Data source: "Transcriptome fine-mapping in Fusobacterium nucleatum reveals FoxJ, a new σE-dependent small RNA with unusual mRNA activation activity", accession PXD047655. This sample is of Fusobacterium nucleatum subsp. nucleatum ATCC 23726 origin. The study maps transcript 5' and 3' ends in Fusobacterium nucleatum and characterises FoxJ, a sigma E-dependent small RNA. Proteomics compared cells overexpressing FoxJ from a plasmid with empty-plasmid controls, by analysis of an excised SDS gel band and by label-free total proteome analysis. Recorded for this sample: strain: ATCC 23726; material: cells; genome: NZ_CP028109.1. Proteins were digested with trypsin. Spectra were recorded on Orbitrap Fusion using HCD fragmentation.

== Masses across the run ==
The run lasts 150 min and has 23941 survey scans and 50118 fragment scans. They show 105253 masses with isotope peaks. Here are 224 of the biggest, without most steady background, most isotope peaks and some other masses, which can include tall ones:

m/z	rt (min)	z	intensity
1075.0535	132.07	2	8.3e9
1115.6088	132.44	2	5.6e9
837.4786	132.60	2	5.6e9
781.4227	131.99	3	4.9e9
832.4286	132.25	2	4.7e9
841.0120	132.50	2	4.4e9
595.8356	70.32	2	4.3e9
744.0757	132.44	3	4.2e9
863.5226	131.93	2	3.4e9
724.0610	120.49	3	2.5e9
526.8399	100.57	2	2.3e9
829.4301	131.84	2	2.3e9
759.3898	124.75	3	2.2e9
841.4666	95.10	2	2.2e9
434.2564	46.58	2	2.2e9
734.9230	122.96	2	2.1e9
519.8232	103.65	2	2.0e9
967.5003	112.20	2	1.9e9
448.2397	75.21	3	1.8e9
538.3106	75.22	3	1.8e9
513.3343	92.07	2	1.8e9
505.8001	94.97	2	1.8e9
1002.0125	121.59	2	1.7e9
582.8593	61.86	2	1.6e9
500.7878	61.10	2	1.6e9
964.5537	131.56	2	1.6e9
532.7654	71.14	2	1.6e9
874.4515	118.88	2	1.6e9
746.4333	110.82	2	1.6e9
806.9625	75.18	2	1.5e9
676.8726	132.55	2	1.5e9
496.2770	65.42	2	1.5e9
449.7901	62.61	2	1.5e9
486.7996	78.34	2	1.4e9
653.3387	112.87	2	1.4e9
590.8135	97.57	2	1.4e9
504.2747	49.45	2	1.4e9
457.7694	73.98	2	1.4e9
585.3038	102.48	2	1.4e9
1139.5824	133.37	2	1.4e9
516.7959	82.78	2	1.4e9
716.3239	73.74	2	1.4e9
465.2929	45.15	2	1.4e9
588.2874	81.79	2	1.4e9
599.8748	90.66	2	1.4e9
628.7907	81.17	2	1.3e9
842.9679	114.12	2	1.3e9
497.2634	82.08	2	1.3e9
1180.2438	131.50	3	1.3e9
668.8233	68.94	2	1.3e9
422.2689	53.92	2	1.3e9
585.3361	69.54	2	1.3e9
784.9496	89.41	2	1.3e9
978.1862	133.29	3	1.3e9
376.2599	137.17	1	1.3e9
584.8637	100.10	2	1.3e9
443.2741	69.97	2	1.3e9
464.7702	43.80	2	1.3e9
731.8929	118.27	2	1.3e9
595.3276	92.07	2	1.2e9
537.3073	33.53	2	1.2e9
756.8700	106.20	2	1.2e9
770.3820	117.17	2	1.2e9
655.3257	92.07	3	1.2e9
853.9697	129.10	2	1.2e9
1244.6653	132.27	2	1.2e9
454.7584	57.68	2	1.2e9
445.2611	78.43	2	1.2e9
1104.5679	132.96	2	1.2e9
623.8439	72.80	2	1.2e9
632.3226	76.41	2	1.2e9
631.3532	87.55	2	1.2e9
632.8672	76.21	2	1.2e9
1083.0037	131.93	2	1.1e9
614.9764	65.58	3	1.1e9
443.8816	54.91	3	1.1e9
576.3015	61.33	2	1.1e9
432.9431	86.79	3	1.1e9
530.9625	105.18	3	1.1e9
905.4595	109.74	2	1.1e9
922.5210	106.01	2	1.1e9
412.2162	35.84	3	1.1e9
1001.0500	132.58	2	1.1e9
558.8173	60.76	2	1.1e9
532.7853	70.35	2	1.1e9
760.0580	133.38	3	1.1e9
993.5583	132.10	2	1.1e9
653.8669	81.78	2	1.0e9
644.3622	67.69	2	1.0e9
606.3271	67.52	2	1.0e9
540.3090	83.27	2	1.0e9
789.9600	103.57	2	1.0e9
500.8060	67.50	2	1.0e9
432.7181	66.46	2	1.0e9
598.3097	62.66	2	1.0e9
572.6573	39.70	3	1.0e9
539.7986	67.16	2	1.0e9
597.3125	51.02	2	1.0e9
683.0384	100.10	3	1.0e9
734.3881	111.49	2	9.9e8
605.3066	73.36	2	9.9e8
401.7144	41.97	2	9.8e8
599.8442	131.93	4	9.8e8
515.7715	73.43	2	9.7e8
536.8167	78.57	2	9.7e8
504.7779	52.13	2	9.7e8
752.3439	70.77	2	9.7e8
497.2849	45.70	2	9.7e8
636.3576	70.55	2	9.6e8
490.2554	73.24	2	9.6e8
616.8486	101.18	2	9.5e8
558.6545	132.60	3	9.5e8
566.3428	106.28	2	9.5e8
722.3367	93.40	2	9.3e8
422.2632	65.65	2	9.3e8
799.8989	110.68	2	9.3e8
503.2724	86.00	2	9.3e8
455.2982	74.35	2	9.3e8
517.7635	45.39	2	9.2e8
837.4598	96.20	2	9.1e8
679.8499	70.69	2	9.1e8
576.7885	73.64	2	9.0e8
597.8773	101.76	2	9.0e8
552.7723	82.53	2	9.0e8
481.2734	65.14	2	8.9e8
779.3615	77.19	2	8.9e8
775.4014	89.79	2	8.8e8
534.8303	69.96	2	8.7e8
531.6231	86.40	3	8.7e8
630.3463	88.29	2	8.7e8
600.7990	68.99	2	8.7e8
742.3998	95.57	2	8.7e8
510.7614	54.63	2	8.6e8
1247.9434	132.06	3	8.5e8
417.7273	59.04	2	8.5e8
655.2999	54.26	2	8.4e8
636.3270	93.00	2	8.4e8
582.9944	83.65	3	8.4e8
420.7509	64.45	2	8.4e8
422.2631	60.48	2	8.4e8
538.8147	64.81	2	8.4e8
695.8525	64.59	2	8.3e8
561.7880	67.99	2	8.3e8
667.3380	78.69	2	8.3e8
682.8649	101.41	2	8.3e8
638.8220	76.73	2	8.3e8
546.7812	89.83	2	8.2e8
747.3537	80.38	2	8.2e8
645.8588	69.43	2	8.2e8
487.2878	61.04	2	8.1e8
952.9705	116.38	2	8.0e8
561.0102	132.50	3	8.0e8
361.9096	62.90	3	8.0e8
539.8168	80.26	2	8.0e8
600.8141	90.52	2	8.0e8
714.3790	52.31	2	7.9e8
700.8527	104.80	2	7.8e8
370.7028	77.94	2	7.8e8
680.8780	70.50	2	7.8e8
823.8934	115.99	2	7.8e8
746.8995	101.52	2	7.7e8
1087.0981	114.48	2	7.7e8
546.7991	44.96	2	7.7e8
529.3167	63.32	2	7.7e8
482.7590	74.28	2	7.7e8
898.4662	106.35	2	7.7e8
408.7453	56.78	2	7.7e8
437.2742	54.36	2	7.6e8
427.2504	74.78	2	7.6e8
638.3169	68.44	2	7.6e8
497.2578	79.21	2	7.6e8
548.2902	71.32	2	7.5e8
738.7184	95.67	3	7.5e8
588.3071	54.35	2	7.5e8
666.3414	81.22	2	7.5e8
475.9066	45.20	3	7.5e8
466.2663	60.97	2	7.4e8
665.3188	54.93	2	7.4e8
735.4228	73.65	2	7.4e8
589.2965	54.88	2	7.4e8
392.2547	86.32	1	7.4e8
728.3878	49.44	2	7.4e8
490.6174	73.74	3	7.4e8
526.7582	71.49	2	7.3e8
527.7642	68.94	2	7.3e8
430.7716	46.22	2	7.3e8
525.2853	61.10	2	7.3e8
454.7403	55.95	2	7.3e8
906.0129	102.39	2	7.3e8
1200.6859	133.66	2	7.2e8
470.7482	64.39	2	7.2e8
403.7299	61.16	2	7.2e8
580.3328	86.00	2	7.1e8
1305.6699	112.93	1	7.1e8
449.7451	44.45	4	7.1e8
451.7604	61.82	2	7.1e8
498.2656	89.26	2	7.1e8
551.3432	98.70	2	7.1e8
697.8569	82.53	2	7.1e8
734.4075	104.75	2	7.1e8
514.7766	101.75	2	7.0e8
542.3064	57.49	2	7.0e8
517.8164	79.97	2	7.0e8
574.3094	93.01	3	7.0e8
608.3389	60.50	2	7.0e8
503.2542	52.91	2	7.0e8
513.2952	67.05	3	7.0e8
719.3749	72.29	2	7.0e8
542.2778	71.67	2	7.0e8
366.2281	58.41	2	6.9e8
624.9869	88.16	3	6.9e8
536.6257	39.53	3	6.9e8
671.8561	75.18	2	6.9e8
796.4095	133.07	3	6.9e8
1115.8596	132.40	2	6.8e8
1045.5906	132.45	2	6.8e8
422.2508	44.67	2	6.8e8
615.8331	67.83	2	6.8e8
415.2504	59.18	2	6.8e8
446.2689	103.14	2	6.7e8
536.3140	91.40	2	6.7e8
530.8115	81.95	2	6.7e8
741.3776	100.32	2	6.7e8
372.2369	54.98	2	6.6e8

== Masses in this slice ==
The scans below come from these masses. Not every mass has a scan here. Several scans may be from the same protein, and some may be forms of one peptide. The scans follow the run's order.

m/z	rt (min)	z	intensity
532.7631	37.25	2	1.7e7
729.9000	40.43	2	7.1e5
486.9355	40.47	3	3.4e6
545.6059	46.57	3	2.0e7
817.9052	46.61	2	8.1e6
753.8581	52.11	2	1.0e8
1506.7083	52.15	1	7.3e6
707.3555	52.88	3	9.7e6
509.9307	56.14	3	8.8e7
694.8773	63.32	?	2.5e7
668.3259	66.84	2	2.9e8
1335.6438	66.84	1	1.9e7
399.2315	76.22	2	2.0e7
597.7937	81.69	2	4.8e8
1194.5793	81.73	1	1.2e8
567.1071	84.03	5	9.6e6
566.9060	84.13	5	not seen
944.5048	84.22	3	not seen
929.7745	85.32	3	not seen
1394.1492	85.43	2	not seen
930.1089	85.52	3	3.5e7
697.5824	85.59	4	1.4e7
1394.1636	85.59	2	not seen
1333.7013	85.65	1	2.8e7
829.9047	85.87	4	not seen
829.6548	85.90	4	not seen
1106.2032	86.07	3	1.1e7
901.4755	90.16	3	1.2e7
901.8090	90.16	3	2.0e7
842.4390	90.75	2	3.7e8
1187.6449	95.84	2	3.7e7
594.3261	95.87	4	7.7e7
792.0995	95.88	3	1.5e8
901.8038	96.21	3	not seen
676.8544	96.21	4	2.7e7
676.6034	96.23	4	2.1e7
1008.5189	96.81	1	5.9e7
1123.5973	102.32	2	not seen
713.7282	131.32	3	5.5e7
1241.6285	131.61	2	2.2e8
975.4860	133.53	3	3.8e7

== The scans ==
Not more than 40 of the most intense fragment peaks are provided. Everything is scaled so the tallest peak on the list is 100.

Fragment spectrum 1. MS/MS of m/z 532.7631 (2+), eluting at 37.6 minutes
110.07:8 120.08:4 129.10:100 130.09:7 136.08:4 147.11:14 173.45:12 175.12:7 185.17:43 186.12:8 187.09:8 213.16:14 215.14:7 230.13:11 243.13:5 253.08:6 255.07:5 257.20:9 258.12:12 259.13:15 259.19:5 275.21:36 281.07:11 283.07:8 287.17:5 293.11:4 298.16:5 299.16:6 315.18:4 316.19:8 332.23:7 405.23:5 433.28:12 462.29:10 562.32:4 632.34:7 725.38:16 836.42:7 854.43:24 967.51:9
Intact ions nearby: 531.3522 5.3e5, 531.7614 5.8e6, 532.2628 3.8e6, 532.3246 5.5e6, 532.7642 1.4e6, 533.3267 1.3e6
Peak identities: no ion series assigned
Likeliest peptide: unassigned

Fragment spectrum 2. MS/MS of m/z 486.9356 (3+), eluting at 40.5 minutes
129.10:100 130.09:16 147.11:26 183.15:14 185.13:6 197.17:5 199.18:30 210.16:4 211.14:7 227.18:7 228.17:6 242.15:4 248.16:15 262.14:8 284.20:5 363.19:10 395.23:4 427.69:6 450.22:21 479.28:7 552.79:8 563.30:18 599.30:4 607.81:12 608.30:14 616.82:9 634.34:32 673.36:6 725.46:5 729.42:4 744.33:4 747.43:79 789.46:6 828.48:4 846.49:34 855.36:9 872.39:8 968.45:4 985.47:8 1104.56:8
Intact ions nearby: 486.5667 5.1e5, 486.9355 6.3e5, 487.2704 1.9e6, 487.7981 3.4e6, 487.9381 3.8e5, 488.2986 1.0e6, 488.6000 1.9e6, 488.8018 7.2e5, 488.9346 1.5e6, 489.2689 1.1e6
Peak identities: y1 at 147.11, y2 at 248.16, y9 at 1104.56, y9^2+ at 552.79, y10^2+ at 616.82, y11^2+ at 673.36, b2 at 227.18, y1-18 at 129.10, y1-17 at 130.09, y10-18^2+ at 607.81, y10-17^2+ at 608.30, a2 at 199.18
Likeliest peptide: IIQTENRNELTK (prob. 90%)

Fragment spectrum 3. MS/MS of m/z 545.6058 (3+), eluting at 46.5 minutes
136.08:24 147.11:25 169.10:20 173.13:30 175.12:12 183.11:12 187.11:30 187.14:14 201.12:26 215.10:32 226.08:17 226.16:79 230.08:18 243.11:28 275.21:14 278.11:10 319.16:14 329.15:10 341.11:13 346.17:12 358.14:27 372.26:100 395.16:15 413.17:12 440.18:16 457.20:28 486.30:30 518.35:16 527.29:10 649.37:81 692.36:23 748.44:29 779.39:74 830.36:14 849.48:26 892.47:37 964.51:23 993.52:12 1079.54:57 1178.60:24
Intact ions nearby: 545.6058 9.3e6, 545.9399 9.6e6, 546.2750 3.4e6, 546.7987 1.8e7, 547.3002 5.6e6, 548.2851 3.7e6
Peak identities: y1 at 147.11, y2 at 275.21, y3 at 372.26, y4 at 486.30, y5 at 649.37, y6 at 748.44, y7 at 849.48, y8 at 964.51, y9 at 1079.54, y10 at 1178.60, b2 at 215.10, b3 at 329.15, b4 at 457.20, b4-17 at 440.18, a2 at 187.11, int TV-28 at 173.13, int TV-18 at 183.11, int TV at 201.12, int PK at 226.16, int DN at 230.08, int NQ at 243.11, int YN at 278.11, int DNQ at 358.14, imm Y at 136.08
Likeliest peptide: VDNQVDDTVYNPKK (prob. 99%)

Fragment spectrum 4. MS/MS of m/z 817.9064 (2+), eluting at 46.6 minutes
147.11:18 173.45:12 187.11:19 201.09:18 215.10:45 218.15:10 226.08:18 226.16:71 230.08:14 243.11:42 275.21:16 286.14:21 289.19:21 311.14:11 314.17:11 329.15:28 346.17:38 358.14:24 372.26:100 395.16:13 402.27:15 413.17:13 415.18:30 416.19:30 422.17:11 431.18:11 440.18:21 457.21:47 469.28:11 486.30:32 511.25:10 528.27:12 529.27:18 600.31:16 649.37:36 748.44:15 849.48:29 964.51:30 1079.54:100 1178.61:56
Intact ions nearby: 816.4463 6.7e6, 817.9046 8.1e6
Same neutral mass as scan 3, in a different charge state and at about the same time. Shared peaks include scan 3's y3, y4, y5, y6, y7, y8, y9 and y10.
Peak identities: y1 at 147.11, y2 at 275.21, y3 at 372.26, y4 at 486.30, y5 at 649.37, y6 at 748.44, y7 at 849.48, y8 at 964.51, y9 at 1079.54, y10 at 1178.61, b2 at 215.10, b3 at 329.15, b4 at 457.21, y4-17 at 469.28, b3-18 at 311.14, b4-17 at 440.18, a2 at 187.11, int PK at 226.16, int DN at 230.08, int NQ at 243.11, int DNQ at 358.14, int VDDT at 431.18
Likeliest peptide: VDNQVDDTVYNPKK (prob. 99%)

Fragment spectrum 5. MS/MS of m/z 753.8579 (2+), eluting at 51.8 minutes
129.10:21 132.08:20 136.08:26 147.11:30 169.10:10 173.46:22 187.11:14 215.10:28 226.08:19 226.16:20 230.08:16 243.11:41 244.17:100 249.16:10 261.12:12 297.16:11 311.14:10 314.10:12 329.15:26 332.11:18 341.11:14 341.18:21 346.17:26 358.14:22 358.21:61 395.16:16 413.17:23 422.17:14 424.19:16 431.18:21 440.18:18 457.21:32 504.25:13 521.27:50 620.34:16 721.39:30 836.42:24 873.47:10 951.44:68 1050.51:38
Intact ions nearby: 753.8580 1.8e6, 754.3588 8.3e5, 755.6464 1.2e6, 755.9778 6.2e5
Against scan 3, the neutral mass is about 128.09 Da lighter. Shared peaks include that scan's b2, b3, b4 and y1. Moved by the same mass: that scan's y3 to 244.17 (y2 here), y4 to 358.21 (y3 here), y5 to 521.27 (y4 here), y6 to 620.34 (y5 here), y7 to 721.39 (y6 here).
Peak identities: y1 at 147.11, y2 at 244.17, y3 at 358.21, y4 at 521.27, y5 at 620.34, y6 at 721.39, y7 at 836.42, y8 at 951.44, y9 at 1050.51, b2 at 215.10, b3 at 329.15, b4 at 457.21, y1-18 at 129.10, y2-18 at 226.16, y3-17 at 341.18, y4-17 at 504.25, b3-18 at 311.14, b4-17 at 440.18, a2 at 187.11, int DN at 230.08, int NQ at 243.11, int DDT-18 at 314.10, int DDT at 332.11, int DNQ at 358.14, int VDDT at 431.18, imm Y at 136.08
Likeliest peptide: VDNQVDDTVYNPK (prob. 99%)

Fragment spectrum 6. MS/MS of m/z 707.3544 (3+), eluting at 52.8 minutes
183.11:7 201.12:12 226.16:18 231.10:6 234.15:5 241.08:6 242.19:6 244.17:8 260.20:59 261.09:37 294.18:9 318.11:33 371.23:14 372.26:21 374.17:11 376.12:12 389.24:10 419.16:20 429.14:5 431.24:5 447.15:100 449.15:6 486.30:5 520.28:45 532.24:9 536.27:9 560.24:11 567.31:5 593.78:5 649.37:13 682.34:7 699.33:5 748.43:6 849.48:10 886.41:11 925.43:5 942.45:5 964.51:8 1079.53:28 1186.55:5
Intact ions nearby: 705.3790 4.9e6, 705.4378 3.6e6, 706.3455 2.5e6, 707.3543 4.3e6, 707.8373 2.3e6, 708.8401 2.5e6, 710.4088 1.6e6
Relative to scan 4, the neutral mass is about 485.24 Da heavier. Shared peaks include scan 4's y3, y4, y5, y6, y7, y8 and y9. Moved by the same mass: scan 4's b4 to 942.45 (b8 here).
Peak identities: y3 at 372.26, y4 at 486.30, y5 at 649.37, y6 at 748.43, y7 at 849.48, y8 at 964.51, y9 at 1079.53, b8 at 942.45, b2-18 at 241.08, b5-18 at 567.31, b6-18 at 682.34, b8-17 at 925.43, a2 at 231.10
Likeliest peptide: EEVKVDNQVDDTVYNPKK (prob. 90%)

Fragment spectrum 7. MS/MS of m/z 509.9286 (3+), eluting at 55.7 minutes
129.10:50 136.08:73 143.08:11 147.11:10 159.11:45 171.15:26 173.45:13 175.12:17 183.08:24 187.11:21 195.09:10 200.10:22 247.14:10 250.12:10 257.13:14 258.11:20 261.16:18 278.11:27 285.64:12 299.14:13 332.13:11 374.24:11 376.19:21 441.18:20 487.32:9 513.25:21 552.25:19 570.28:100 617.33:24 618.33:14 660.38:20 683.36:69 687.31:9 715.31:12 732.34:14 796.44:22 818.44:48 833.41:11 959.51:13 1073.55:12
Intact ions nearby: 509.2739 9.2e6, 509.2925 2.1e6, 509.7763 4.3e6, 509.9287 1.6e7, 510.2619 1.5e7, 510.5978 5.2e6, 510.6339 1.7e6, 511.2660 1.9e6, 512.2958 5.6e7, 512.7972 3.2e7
Peak identities: y1 at 175.12, y3 at 376.19, y4 at 513.25, y4^2+ at 257.13, y5 at 570.28, y5^2+ at 285.64, y6 at 683.36, y7 at 796.44, y8 at 959.51, y9 at 1073.55, b5 at 732.34, b4-17 at 552.25, b5-17 at 715.31, int GH at 195.09, int YN-28 at 250.12, int YN at 278.11, int YYN at 441.18, imm Y at 136.08
Likeliest peptide: KYYNYLIGHNSR (prob. 99%)

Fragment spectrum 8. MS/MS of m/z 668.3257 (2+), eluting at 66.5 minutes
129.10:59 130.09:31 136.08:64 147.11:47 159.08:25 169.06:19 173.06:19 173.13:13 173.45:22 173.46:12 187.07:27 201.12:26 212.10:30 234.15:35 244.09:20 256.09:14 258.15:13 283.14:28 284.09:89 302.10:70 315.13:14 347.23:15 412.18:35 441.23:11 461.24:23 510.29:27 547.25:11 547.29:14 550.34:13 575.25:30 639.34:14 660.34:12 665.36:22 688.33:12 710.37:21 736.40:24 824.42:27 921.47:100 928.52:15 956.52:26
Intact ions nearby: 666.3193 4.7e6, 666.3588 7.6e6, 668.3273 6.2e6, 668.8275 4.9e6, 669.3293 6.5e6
Peak identities: y1 at 147.11, y2 at 234.15, y3 at 347.23, y4 at 510.29, y5 at 639.34, y6 at 710.37, y7 at 824.42, y8 at 921.47, y8^2+ at 461.24, b2 at 187.07, b3 at 302.10, y1-18 at 129.10, y1-17 at 130.09, b2-18 at 169.06, b3-18 at 284.09, a2 at 159.08, int GD at 173.06, int LS-28 at 173.13, int LS at 201.12, int PN at 212.10, int PNA at 283.14, int NAE at 315.13, int PNAE at 412.18, int PNAEY at 575.25, int PNAEYL at 688.33, imm Y at 136.08
Likeliest peptide: EGDLPNAEYLSK (prob. 99%)

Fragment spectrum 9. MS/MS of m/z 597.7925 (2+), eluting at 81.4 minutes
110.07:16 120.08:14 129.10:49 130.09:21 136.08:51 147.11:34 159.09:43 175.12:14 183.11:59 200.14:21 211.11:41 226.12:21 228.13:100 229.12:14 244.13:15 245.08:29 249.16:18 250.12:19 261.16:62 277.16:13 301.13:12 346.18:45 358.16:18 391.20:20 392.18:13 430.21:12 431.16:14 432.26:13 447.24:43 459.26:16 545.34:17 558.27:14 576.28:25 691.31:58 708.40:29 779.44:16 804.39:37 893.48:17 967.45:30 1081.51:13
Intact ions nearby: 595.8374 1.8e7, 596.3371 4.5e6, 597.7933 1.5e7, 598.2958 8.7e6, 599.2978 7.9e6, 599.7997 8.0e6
Peak identities: y1 at 147.11, y2 at 261.16, y3 at 447.24, y4 at 576.28, y5 at 691.31, y6 at 804.39, y7 at 967.45, y8 at 1081.51, b2 at 228.13, b3 at 391.20, y1-18 at 129.10, y1-17 at 130.09, y2-17 at 244.13, y3-17 at 430.21, y4-18 at 558.27, b2-17 at 211.11, a2 at 200.14, int LD at 229.12, int DE at 245.08, int YL-28 at 249.16, int YL at 277.16, int WN at 301.13, int LDE at 358.16, int YLD at 392.18, int DEW at 431.16, imm Y at 136.08, imm W at 159.09
Likeliest peptide: LNYLDEWNK (prob. 99%)

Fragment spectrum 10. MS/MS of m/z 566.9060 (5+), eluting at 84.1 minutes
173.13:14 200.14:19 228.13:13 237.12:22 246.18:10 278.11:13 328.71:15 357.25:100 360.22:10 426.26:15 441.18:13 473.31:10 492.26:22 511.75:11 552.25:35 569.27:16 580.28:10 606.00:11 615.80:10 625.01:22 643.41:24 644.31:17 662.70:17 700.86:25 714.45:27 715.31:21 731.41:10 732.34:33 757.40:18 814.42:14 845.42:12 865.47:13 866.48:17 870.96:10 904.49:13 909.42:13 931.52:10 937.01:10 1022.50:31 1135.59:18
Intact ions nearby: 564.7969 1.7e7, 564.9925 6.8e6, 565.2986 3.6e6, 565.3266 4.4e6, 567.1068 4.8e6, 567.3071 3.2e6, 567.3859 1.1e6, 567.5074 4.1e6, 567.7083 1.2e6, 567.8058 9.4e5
Peak identities: y2 at 246.18, y3 at 360.22, y4 at 473.31, y6 at 643.41, y7 at 714.45, y8^2+ at 426.26, y16^3+ at 606.00, y17^2+ at 937.01, y17^3+ at 625.01, y18^3+ at 662.70, b4 at 569.27, b5 at 732.34, b6 at 845.42, b4-17 at 552.25, b5-17 at 715.31, int YYN at 441.18
Likeliest peptide: KYYNYLIGHNSRLDELHAGILNVK (prob. 90%)

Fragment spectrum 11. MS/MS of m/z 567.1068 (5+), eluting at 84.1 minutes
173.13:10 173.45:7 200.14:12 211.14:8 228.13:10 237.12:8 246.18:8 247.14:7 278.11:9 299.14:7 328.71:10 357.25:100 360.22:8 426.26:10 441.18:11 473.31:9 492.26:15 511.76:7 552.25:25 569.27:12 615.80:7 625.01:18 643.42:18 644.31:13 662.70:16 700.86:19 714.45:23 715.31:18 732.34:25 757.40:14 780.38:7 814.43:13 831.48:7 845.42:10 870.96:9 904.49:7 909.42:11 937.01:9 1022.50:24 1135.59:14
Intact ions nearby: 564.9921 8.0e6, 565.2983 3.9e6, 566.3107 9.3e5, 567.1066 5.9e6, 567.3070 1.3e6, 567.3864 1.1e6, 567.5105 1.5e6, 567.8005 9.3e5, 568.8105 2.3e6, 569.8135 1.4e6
Peak identities: y2 at 246.18, y3 at 360.22, y4 at 473.31, y6 at 643.42, y7 at 714.45, y8^2+ at 426.26, y17^2+ at 937.01, y17^3+ at 625.01, y18^3+ at 662.70, b4 at 569.27, b5 at 732.34, b6 at 845.42, b4-17 at 552.25, b5-17 at 715.31, int YYN at 441.18
Likeliest peptide: KYYNYLIGHNSRLDELHAGILNVK as its M+1 isotope (prob. 90%)

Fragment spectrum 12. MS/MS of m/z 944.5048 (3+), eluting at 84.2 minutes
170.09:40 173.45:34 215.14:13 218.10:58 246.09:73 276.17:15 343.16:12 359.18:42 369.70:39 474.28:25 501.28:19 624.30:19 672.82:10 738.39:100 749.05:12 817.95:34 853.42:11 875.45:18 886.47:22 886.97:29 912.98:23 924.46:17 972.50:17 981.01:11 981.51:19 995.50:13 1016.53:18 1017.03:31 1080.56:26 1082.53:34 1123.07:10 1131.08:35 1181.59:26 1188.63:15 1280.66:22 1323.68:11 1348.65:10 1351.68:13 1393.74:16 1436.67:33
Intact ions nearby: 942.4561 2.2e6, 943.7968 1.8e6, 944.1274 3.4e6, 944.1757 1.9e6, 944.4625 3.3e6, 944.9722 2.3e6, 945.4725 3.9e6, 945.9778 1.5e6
Peak identities: y21^2+ at 1188.63, y23^2+ at 1351.68, b19^2+ at 1123.07, b16-18^2+ at 981.51
Likeliest peptide: KYYNYLIGHNSRLDELHAGILNVK as its M+1 isotope (prob. 35%) / SQVRIM[Oxidation]VGTALEIYYGRLPENHIR (prob. 15%)
The evidence is split between these peptides.

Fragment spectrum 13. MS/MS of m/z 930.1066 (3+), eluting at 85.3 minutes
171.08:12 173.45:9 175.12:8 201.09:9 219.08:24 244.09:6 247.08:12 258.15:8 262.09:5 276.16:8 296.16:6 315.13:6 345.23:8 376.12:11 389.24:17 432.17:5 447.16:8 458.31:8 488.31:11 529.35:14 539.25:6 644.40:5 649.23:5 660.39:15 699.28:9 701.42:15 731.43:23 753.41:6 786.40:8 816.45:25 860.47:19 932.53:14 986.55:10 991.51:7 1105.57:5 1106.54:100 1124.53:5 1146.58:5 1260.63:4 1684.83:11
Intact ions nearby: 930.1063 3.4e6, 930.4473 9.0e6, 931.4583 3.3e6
Peak identities: no ion series assigned
Likeliest peptide: EDNYNVYHMYIIQTENRNELTK as its M+1 isotope (prob. 25%) / NGDFVEKGQVLM[Oxidation]TFDDDESNKLNR as its M+1 isotope (prob. 15%) / EDNYNVYHMYIIQTENRN[Deamidated]ELTK (prob. 10%) / EDNYNVYHMYIIQTEN[Deamidated]RNELTK (prob. 5%)

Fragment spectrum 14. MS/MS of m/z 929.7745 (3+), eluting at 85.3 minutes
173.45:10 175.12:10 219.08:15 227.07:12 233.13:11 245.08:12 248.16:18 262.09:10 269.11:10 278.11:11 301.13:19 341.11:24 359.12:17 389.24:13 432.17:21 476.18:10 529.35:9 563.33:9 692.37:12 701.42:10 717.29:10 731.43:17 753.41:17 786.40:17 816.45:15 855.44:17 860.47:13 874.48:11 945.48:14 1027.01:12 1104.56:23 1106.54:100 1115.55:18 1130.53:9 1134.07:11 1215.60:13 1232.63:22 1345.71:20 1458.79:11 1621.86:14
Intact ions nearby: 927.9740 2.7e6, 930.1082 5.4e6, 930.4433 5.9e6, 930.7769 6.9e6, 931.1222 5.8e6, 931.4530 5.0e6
Peak identities: y2 at 248.16, y7 at 874.48, y9 at 1104.56, y10 at 1232.63, y11 at 1345.71, y12 at 1458.79, y13 at 1621.86, y15^2+ at 945.48, y16^2+ at 1027.01, b2 at 245.08, b3 at 359.12, y10-17 at 1215.60, b2-18 at 227.07, b3-18 at 341.11, b6-18 at 717.29, int YHM at 432.17
Likeliest peptide: EDNYNVYHMYIIQTENRNELTK (prob. 99%)

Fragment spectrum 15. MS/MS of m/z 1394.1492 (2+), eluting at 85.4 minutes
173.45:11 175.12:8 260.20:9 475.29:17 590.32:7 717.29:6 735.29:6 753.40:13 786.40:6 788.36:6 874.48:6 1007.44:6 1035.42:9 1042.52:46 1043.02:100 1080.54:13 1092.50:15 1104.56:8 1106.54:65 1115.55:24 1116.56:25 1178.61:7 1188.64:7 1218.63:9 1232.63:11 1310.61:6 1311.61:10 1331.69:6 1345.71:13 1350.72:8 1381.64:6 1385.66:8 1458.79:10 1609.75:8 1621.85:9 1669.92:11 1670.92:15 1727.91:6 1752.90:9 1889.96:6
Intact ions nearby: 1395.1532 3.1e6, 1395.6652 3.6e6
The same neutral mass as scan 14, at another charge and at about the same time. Recurring here: scan 14's y7, y9, y10, y11, y12 and y13.
Peak identities: y7 at 874.48, y9 at 1104.56, y10 at 1232.63, y11 at 1345.71, y12 at 1458.79, y13 at 1621.85, y14 at 1752.90, y15 at 1889.96, b6 at 735.29, b8 at 1035.42, b17^2+ at 1092.50, b6-18 at 717.29
Likeliest peptide: EDNYNVYHMYIIQTENRNELTK (prob. 90%)

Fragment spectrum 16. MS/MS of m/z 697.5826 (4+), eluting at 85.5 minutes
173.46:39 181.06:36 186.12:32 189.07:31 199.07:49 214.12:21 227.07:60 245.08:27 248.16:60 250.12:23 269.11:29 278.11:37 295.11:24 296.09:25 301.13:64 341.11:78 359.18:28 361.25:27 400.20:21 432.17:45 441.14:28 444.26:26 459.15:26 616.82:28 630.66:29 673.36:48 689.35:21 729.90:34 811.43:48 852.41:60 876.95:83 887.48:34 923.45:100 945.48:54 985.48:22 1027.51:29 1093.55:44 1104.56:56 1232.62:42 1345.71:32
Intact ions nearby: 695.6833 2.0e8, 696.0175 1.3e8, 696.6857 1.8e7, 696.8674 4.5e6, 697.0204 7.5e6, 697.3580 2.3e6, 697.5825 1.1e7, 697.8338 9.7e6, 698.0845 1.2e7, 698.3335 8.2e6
Same neutral mass as scan 14, at another charge and at about the same time. The peaks in common include scan 14's b2, y2, y9, y10, y11 and y15^2+.
Peak identities: y2 at 248.16, y3 at 361.25, y9 at 1104.56, y10 at 1232.62, y10^2+ at 616.82, y11 at 1345.71, y11^2+ at 673.36, y12^2+ at 729.90, y13^2+ at 811.43, y14^2+ at 876.95, y15^2+ at 945.48, y15^3+ at 630.66, b2 at 245.08, b2-18 at 227.07, b3-18 at 341.11, int NV-28 at 186.12, int NV at 214.12, int NY-28 at 250.12, int HM at 269.11, int NY at 278.11, int MY at 295.11, int YH at 301.13, int VYH at 400.20, int YHM at 432.17
Likeliest peptide: EDNYNVYHMYIIQTENRNELTK (prob. 90%)
Probably co-isolated: MGLGIAYENELGK [z=2] - b2 at 189.07, b4 at 359.18, y6 at 689.35, y7 at 852.41, y8 at 923.45, y10 at 1093.55

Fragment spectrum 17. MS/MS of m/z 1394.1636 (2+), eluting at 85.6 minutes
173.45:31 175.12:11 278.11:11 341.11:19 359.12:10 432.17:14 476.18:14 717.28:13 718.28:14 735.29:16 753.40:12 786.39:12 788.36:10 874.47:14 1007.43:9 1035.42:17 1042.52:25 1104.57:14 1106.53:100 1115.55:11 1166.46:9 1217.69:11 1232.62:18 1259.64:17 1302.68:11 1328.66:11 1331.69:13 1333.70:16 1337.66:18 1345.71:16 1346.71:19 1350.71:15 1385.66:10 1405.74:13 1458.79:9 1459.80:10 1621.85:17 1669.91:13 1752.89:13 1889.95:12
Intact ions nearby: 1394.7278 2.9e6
The same neutral mass as scan 14, at another charge and at about the same time. Shared peaks include that scan's b3, y7, y9, y10, y11, y12 and y13.
Peak identities: y7 at 874.47, y9 at 1104.57, y10 at 1232.62, y11 at 1345.71, y12 at 1458.79, y13 at 1621.85, y14 at 1752.89, y15 at 1889.95, b3 at 359.12, b6 at 735.29, b8 at 1035.42, b9 at 1166.46, b3-18 at 341.11, b6-18 at 717.28, a8 at 1007.43, int YHM at 432.17, y11 M+1 at 1346.71, y12 M+1 at 1459.80
Likeliest peptide: EDNYNVYHMYIIQTENRNELTK (prob. 90%)

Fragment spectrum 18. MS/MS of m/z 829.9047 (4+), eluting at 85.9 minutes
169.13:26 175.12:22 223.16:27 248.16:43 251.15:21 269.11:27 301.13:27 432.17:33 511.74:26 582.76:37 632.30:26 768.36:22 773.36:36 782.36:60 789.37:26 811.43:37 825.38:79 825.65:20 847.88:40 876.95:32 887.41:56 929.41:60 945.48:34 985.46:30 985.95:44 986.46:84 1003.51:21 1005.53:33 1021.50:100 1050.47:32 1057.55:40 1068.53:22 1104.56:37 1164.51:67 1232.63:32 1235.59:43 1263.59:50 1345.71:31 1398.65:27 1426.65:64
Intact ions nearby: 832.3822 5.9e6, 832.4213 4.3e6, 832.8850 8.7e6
Peak identities: y2 at 248.16, y9 at 1104.56, y10 at 1232.63, y11 at 1345.71, y13^2+ at 811.43, y14^2+ at 876.95, y15^2+ at 945.48, b6 at 773.36, b7 at 887.41, b8 at 1050.47, b9 at 1164.51, b9^2+ at 582.76, b10 at 1263.59, b10^2+ at 632.30, b11 at 1426.65, b12^2+ at 782.36, b13^2+ at 847.88, b14^2+ at 929.41, b15^2+ at 985.95, a10 at 1235.59, a11 at 1398.65, int HM at 269.11, int YH at 301.13, int YHM at 432.17, b15^2+ M+1 at 986.46
Likeliest peptide: MQLREDNYNVYHMYIIQTENRNELTK as its M+1 isotope (prob. 99%)

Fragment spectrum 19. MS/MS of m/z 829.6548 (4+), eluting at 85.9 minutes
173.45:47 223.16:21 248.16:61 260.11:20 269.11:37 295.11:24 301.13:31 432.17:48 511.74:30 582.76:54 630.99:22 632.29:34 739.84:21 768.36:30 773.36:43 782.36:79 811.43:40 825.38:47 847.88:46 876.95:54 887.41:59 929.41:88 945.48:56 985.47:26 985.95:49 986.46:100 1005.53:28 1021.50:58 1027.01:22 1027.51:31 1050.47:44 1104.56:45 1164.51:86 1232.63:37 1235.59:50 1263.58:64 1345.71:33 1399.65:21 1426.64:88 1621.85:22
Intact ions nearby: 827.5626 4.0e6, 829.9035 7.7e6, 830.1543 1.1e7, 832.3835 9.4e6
Against scan 17, this peptide measures about 528.28 Da heavier. Shared peaks include scan 17's y9, y10, y11 and y13. Shifted by that mass: scan 17's b3 to 887.41 (b7 here), b6 to 1263.58 (b10 here).
Peak identities: y2 at 248.16, y9 at 1104.56, y10 at 1232.63, y11 at 1345.71, y13 at 1621.85, y13^2+ at 811.43, y14^2+ at 876.95, y15^2+ at 945.48, y16^2+ at 1027.01, b2 at 260.11, b6 at 773.36, b7 at 887.41, b8 at 1050.47, b9 at 1164.51, b9^2+ at 582.76, b10 at 1263.58, b10^2+ at 632.29, b11 at 1426.64, b12^2+ at 782.36, b13^2+ at 847.88, b14^2+ at 929.41, b15^2+ at 985.95, a10 at 1235.59, int HM at 269.11, int MY at 295.11, int YH at 301.13, int YHM at 432.17, b15^2+ M+1 at 986.46, y16^2+ M+1 at 1027.51
Likeliest peptide: MQLREDNYNVYHMYIIQTENRNELTK (prob. 99%)

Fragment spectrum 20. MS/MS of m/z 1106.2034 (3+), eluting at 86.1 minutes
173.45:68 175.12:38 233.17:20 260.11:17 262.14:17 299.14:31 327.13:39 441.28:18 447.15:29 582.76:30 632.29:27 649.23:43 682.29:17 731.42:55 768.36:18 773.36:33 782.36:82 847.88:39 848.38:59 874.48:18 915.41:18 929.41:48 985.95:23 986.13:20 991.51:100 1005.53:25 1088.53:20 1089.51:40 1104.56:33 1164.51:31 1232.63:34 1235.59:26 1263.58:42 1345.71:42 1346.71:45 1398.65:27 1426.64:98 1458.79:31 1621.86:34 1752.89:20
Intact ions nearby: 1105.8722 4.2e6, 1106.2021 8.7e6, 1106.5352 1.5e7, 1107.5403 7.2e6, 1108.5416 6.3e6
Peak identities: y7 at 874.48, y9 at 1104.56, y10 at 1232.63, y11 at 1345.71, y12 at 1458.79, y13 at 1621.86, y14 at 1752.89, b2 at 260.11, b6 at 773.36, b9 at 1164.51, b9^2+ at 582.76, b10 at 1263.58, b10^2+ at 632.29, b11 at 1426.64, b12^2+ at 782.36, b13^2+ at 847.88, b14^2+ at 929.41, b15^2+ at 985.95, a10 at 1235.59, a11 at 1398.65, b13^2+ M+1 at 848.38, y11 M+1 at 1346.71
Likeliest peptide: MQLREDNYNVYHMYIIQTENRNELTK as its M+1 isotope (prob. 90%)

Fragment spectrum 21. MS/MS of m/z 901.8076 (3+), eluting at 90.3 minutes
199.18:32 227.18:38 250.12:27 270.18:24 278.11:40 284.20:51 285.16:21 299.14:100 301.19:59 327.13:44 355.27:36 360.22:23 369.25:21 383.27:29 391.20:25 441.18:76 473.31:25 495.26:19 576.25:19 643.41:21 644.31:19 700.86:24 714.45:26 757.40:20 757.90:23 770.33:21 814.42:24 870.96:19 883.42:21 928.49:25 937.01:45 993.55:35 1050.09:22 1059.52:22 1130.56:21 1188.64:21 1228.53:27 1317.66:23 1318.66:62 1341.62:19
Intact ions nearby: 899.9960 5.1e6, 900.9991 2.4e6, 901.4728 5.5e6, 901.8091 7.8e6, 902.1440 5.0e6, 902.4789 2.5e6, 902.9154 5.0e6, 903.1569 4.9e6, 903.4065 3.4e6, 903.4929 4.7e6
Peak identities: y3 at 360.22, y4 at 473.31, y6 at 643.41, y7 at 714.45, y17^2+ at 937.01, y18^2+ at 993.55, y19^2+ at 1050.09, y21^2+ at 1188.64, b2 at 327.13, b3 at 441.18, y17-17^2+ at 928.49, a2 at 299.14, int LIG at 284.20, int NYL at 391.20
Likeliest peptide: YYNYLIGHNSRLDELHAGILNVK as its M+1 isotope (prob. 90%)

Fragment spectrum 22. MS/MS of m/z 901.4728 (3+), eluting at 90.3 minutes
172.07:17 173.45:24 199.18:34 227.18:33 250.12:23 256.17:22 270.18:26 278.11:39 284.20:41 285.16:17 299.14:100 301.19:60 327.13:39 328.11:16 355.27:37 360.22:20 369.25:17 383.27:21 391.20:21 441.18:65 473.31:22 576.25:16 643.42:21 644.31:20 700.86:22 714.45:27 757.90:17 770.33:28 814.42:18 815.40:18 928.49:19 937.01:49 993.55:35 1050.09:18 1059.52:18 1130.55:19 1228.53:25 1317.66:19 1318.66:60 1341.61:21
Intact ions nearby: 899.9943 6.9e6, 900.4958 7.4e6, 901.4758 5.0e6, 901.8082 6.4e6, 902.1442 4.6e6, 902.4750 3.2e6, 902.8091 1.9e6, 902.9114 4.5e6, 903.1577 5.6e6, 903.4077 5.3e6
Compared with scan 10, this peptide measures about 128.10 Da lighter. Recurring here: scan 10's y3, y4, y6, y7 and y17^2+. Shifted by that mass: that scan's b4 to 441.18 (b3 here).
Peak identities: y3 at 360.22, y4 at 473.31, y6 at 643.42, y7 at 714.45, y17^2+ at 937.01, y18^2+ at 993.55, y19^2+ at 1050.09, b2 at 327.13, b3 at 441.18, y17-17^2+ at 928.49, a2 at 299.14, int LIG at 284.20, int NYL at 391.20
Likeliest peptide: YYNYLIGHNSRLDELHAGILNVK (prob. 90%)

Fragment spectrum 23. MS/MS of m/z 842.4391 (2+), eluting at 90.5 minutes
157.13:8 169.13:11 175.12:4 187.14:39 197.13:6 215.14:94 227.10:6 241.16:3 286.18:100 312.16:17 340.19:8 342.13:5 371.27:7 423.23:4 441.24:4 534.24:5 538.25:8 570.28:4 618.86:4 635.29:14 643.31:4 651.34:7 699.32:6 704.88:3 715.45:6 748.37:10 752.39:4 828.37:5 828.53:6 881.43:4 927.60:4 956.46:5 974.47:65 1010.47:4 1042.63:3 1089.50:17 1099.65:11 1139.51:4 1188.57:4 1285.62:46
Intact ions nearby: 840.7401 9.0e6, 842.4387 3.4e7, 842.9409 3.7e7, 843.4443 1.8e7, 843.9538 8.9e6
Peak identities: y4 at 534.24, y5 at 635.29, y6 at 748.37, y8 at 974.47, y9 at 1089.50, y10 at 1188.57, y11 at 1285.62, y11^2+ at 643.31, b2 at 215.14, b3 at 286.18, y8-18 at 956.46, b2-18 at 197.13, a2 at 187.14, int PE at 227.10, int PVD at 312.16, int PEL at 340.19, int DPE at 342.13, int PELT at 441.24, int PVDPE at 538.25, int PELTE at 570.28, int PVDPEL at 651.34, int PELTEE at 699.32
Likeliest peptide: TLAIPVDPELTEEEK (prob. 99%)

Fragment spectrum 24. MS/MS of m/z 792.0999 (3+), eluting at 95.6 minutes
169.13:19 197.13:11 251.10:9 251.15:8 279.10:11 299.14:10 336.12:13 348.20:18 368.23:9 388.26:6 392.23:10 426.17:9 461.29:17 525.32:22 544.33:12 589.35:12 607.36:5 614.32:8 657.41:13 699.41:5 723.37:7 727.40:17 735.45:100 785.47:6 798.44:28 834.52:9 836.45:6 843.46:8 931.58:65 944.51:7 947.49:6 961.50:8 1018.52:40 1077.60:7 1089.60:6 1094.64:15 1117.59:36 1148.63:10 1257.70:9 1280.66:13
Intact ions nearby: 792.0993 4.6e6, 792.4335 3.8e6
Peak identities: y3 at 388.26, y4 at 525.32, y6 at 735.45, y6^2+ at 368.23, y7 at 834.52, y8 at 931.58, y9 at 1094.64, y10 at 1257.70, b6 at 614.32, b7 at 727.40, b8 at 798.44, b9 at 961.50, b10 at 1018.52, b11 at 1117.59, b12 at 1280.66, a7 at 699.41, a11 at 1089.60, int PV-28 at 169.13, int PV at 197.13, int LH at 251.15, int PLH at 348.20, int PLHL at 461.29, int PVPLH at 544.33, int PLHLQ at 589.35, int PVPLHL at 657.41
Likeliest peptide: KLDEAGIAYGVYYPVPLHLQK (prob. 99%)

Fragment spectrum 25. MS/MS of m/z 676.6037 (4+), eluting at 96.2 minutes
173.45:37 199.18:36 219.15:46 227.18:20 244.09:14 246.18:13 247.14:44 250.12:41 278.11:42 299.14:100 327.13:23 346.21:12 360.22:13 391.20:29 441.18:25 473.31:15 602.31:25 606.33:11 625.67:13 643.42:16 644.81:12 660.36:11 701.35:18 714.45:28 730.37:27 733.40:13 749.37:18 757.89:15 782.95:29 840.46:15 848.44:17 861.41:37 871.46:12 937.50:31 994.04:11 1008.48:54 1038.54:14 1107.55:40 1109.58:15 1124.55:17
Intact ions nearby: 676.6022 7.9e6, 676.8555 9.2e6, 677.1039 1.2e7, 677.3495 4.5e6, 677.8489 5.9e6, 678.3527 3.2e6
Against scan 22, this peptide measures about 0.99 Da heavier. Shared peaks include that scan's b2, b3, y3, y4, y6 and y7. Moved by the same mass, divided by the ion's charge: that scan's y17^2+ to 937.50, y18^2+ to 994.04.
Peak identities: y2 at 246.18, y3 at 360.22, y4 at 473.31, y6 at 643.42, y7 at 714.45, y14^2+ at 782.95, y15^2+ at 840.46, y16^3+ at 606.33, y17^2+ at 937.50, y18^2+ at 994.04, b2 at 327.13, b3 at 441.18, b19-17^2+ at 1107.55, a2 at 299.14, int LI-28 at 199.18, int LI at 227.18, int YN-28 at 250.12, int YN at 278.11, int NYL at 391.20
Likeliest peptide: YYNYLIGHN[Deamidated]SRLDELHAGILNVK (prob. 98%)

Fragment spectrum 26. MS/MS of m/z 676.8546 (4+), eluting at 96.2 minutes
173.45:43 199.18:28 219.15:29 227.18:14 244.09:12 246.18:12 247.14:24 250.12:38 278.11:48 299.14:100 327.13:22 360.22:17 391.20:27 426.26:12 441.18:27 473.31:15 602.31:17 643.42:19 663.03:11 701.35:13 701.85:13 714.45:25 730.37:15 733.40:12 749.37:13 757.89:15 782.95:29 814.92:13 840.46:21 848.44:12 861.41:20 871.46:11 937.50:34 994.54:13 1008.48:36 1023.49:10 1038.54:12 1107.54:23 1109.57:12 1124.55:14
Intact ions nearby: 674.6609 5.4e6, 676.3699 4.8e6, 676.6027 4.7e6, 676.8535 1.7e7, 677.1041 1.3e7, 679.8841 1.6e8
Peak identities: y2 at 246.18, y3 at 360.22, y4 at 473.31, y6 at 643.42, y7 at 714.45, y8^2+ at 426.26, y14^2+ at 782.95, y15^2+ at 840.46, y17^2+ at 937.50, y18^3+ at 663.03, b2 at 327.13, b3 at 441.18, b19-17^2+ at 1107.54, a2 at 299.14, int LI-28 at 199.18, int LI at 227.18, int YN-28 at 250.12, int YN at 278.11, int NYL at 391.20
Likeliest peptide: YYNYLIGHN[Deamidated]SRLDELHAGILNVK as its M+1 isotope (prob. 90%)

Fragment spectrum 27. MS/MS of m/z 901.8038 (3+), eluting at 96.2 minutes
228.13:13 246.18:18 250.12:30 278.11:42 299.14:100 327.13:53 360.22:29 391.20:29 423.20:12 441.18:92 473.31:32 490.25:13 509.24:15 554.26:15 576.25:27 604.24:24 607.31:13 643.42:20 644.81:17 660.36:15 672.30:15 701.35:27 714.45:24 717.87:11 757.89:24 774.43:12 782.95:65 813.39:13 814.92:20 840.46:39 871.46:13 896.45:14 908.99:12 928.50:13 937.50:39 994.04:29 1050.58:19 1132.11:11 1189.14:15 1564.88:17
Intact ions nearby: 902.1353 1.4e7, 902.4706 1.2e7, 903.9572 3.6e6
Same neutral mass as scan 25, in a different charge state and at about the same time. Shared peaks include scan 25's y3, y4, y6, y7, y14^2+, y15^2+, y17^2+ and y18^2+.
Peak identities: y2 at 246.18, y3 at 360.22, y4 at 473.31, y6 at 643.42, y7 at 714.45, y14 at 1564.88, y14^2+ at 782.95, y15^2+ at 840.46, y16^2+ at 908.99, y17^2+ at 937.50, y18^2+ at 994.04, y19^2+ at 1050.58, y20^2+ at 1132.11, y21^2+ at 1189.14, b2 at 327.13, b3 at 441.18, b4 at 604.24, y14-17^2+ at 774.43, y17-18^2+ at 928.50, b6-17 at 813.39, a2 at 299.14, a4 at 576.25, int LN at 228.13, int YN-28 at 250.12, int YN at 278.11, int NYL at 391.20, int IGHN[Deamidated] at 423.20, int YNYL at 554.26
Likeliest peptide: YYNYLIGHN[Deamidated]SRLDELHAGILNVK (prob. 99%)

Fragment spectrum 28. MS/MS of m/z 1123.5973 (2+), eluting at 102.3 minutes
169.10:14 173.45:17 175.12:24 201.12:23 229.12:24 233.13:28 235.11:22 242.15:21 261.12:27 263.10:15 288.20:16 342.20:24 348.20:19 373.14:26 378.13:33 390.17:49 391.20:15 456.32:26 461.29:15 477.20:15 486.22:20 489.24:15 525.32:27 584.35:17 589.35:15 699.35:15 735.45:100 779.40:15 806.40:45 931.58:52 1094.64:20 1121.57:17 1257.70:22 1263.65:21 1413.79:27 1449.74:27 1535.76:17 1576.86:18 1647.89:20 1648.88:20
Against scan 24, this peptide measures about 128.10 Da lighter. The peaks in common include that scan's y4, y6, y8, y9 and y10. Moved by the same mass: that scan's b6 to 486.22 (b5 here).
Peak identities: y4 at 525.32, y6 at 735.45, y8 at 931.58, y9 at 1094.64, y10 at 1257.70, y12 at 1413.79, y13 at 1576.86, y14 at 1647.89, b2 at 229.12, b5 at 486.22, a2 at 201.12, int AGI at 242.15, int PLH at 348.20, int DEAG at 373.14, int AYGV at 391.20, int PLHL at 461.29, int PLHLQ at 589.35
Likeliest peptide: LDEAGIAYGVYYPVPLHLQK (prob. 99%)

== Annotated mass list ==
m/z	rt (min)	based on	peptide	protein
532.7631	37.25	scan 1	no label	-
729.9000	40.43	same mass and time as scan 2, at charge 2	IIQTENRNELTK	degT
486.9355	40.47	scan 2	IIQTENRNELTK	degT
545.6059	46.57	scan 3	VDNQVDDTVYNPKK	degT
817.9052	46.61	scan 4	VDNQVDDTVYNPKK	degT
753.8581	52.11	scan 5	VDNQVDDTVYNPK	degT
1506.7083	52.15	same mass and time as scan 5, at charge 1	VDNQVDDTVYNPK	degT
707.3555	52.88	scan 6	EEVKVDNQVDDTVYNPKK	degT
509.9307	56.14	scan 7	KYYNYLIGHNSR	degT
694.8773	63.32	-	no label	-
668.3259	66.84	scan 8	EGDLPNAEYLSK	degT
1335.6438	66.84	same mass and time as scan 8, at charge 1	EGDLPNAEYLSK	degT
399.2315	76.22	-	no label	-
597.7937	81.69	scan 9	LNYLDEWNK	degT
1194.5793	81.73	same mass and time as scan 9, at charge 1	LNYLDEWNK	degT
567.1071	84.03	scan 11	KYYNYLIGHNSRLDELHAGILNVK as its M+1 isotope	degT
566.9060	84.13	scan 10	KYYNYLIGHNSRLDELHAGILNVK	degT
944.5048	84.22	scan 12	KYYNYLIGHNSRLDELHAGILNVK as its M+1 isotope (only a guess)	degT, if the peptide is right
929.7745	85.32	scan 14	EDNYNVYHMYIIQTENRNELTK	degT
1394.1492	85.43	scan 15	EDNYNVYHMYIIQTENRNELTK	degT
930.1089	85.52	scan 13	EDNYNVYHMYIIQTENRNELTK as its M+1 isotope (only a guess)	degT, if the peptide is right
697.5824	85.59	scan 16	EDNYNVYHMYIIQTENRNELTK	degT
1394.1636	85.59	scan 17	EDNYNVYHMYIIQTENRNELTK	degT
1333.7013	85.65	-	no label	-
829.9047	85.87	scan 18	MQLREDNYNVYHMYIIQTENRNELTK as its M+1 isotope	degT
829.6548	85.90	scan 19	MQLREDNYNVYHMYIIQTENRNELTK	degT
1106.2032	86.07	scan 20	MQLREDNYNVYHMYIIQTENRNELTK as its M+1 isotope	degT
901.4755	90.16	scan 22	YYNYLIGHNSRLDELHAGILNVK	degT
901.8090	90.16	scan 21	YYNYLIGHNSRLDELHAGILNVK as its M+1 isotope	degT
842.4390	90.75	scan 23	TLAIPVDPELTEEEK	degT
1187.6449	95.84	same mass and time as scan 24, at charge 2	KLDEAGIAYGVYYPVPLHLQK	degT
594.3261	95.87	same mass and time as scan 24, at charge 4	KLDEAGIAYGVYYPVPLHLQK	degT
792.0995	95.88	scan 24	KLDEAGIAYGVYYPVPLHLQK	degT
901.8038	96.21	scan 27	YYNYLIGHN[Deamidated]SRLDELHAGILNVK	degT
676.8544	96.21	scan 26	YYNYLIGHN[Deamidated]SRLDELHAGILNVK as its M+1 isotope	degT
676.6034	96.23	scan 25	YYNYLIGHN[Deamidated]SRLDELHAGILNVK	degT
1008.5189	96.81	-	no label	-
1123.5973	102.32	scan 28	LDEAGIAYGVYYPVPLHLQK	degT
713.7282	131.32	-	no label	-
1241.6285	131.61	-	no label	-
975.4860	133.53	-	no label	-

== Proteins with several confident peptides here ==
- Scans 2, 3, 4, 5, 6, 7, 8, 9, 10, 11, 14, 15, 16, 17, 18, 19, 20, 21, 22, 23, 24, 25, 26, 27 and 28: 14 peptides of DegT/DnrJ/EryC1/StrS aminotransferase family protein (degT, D5RFH1). These scans cover residues 239-288, 309-355, 364-375 and 377-391 of its 402 residues. Scans 12 and 13 may belong here too.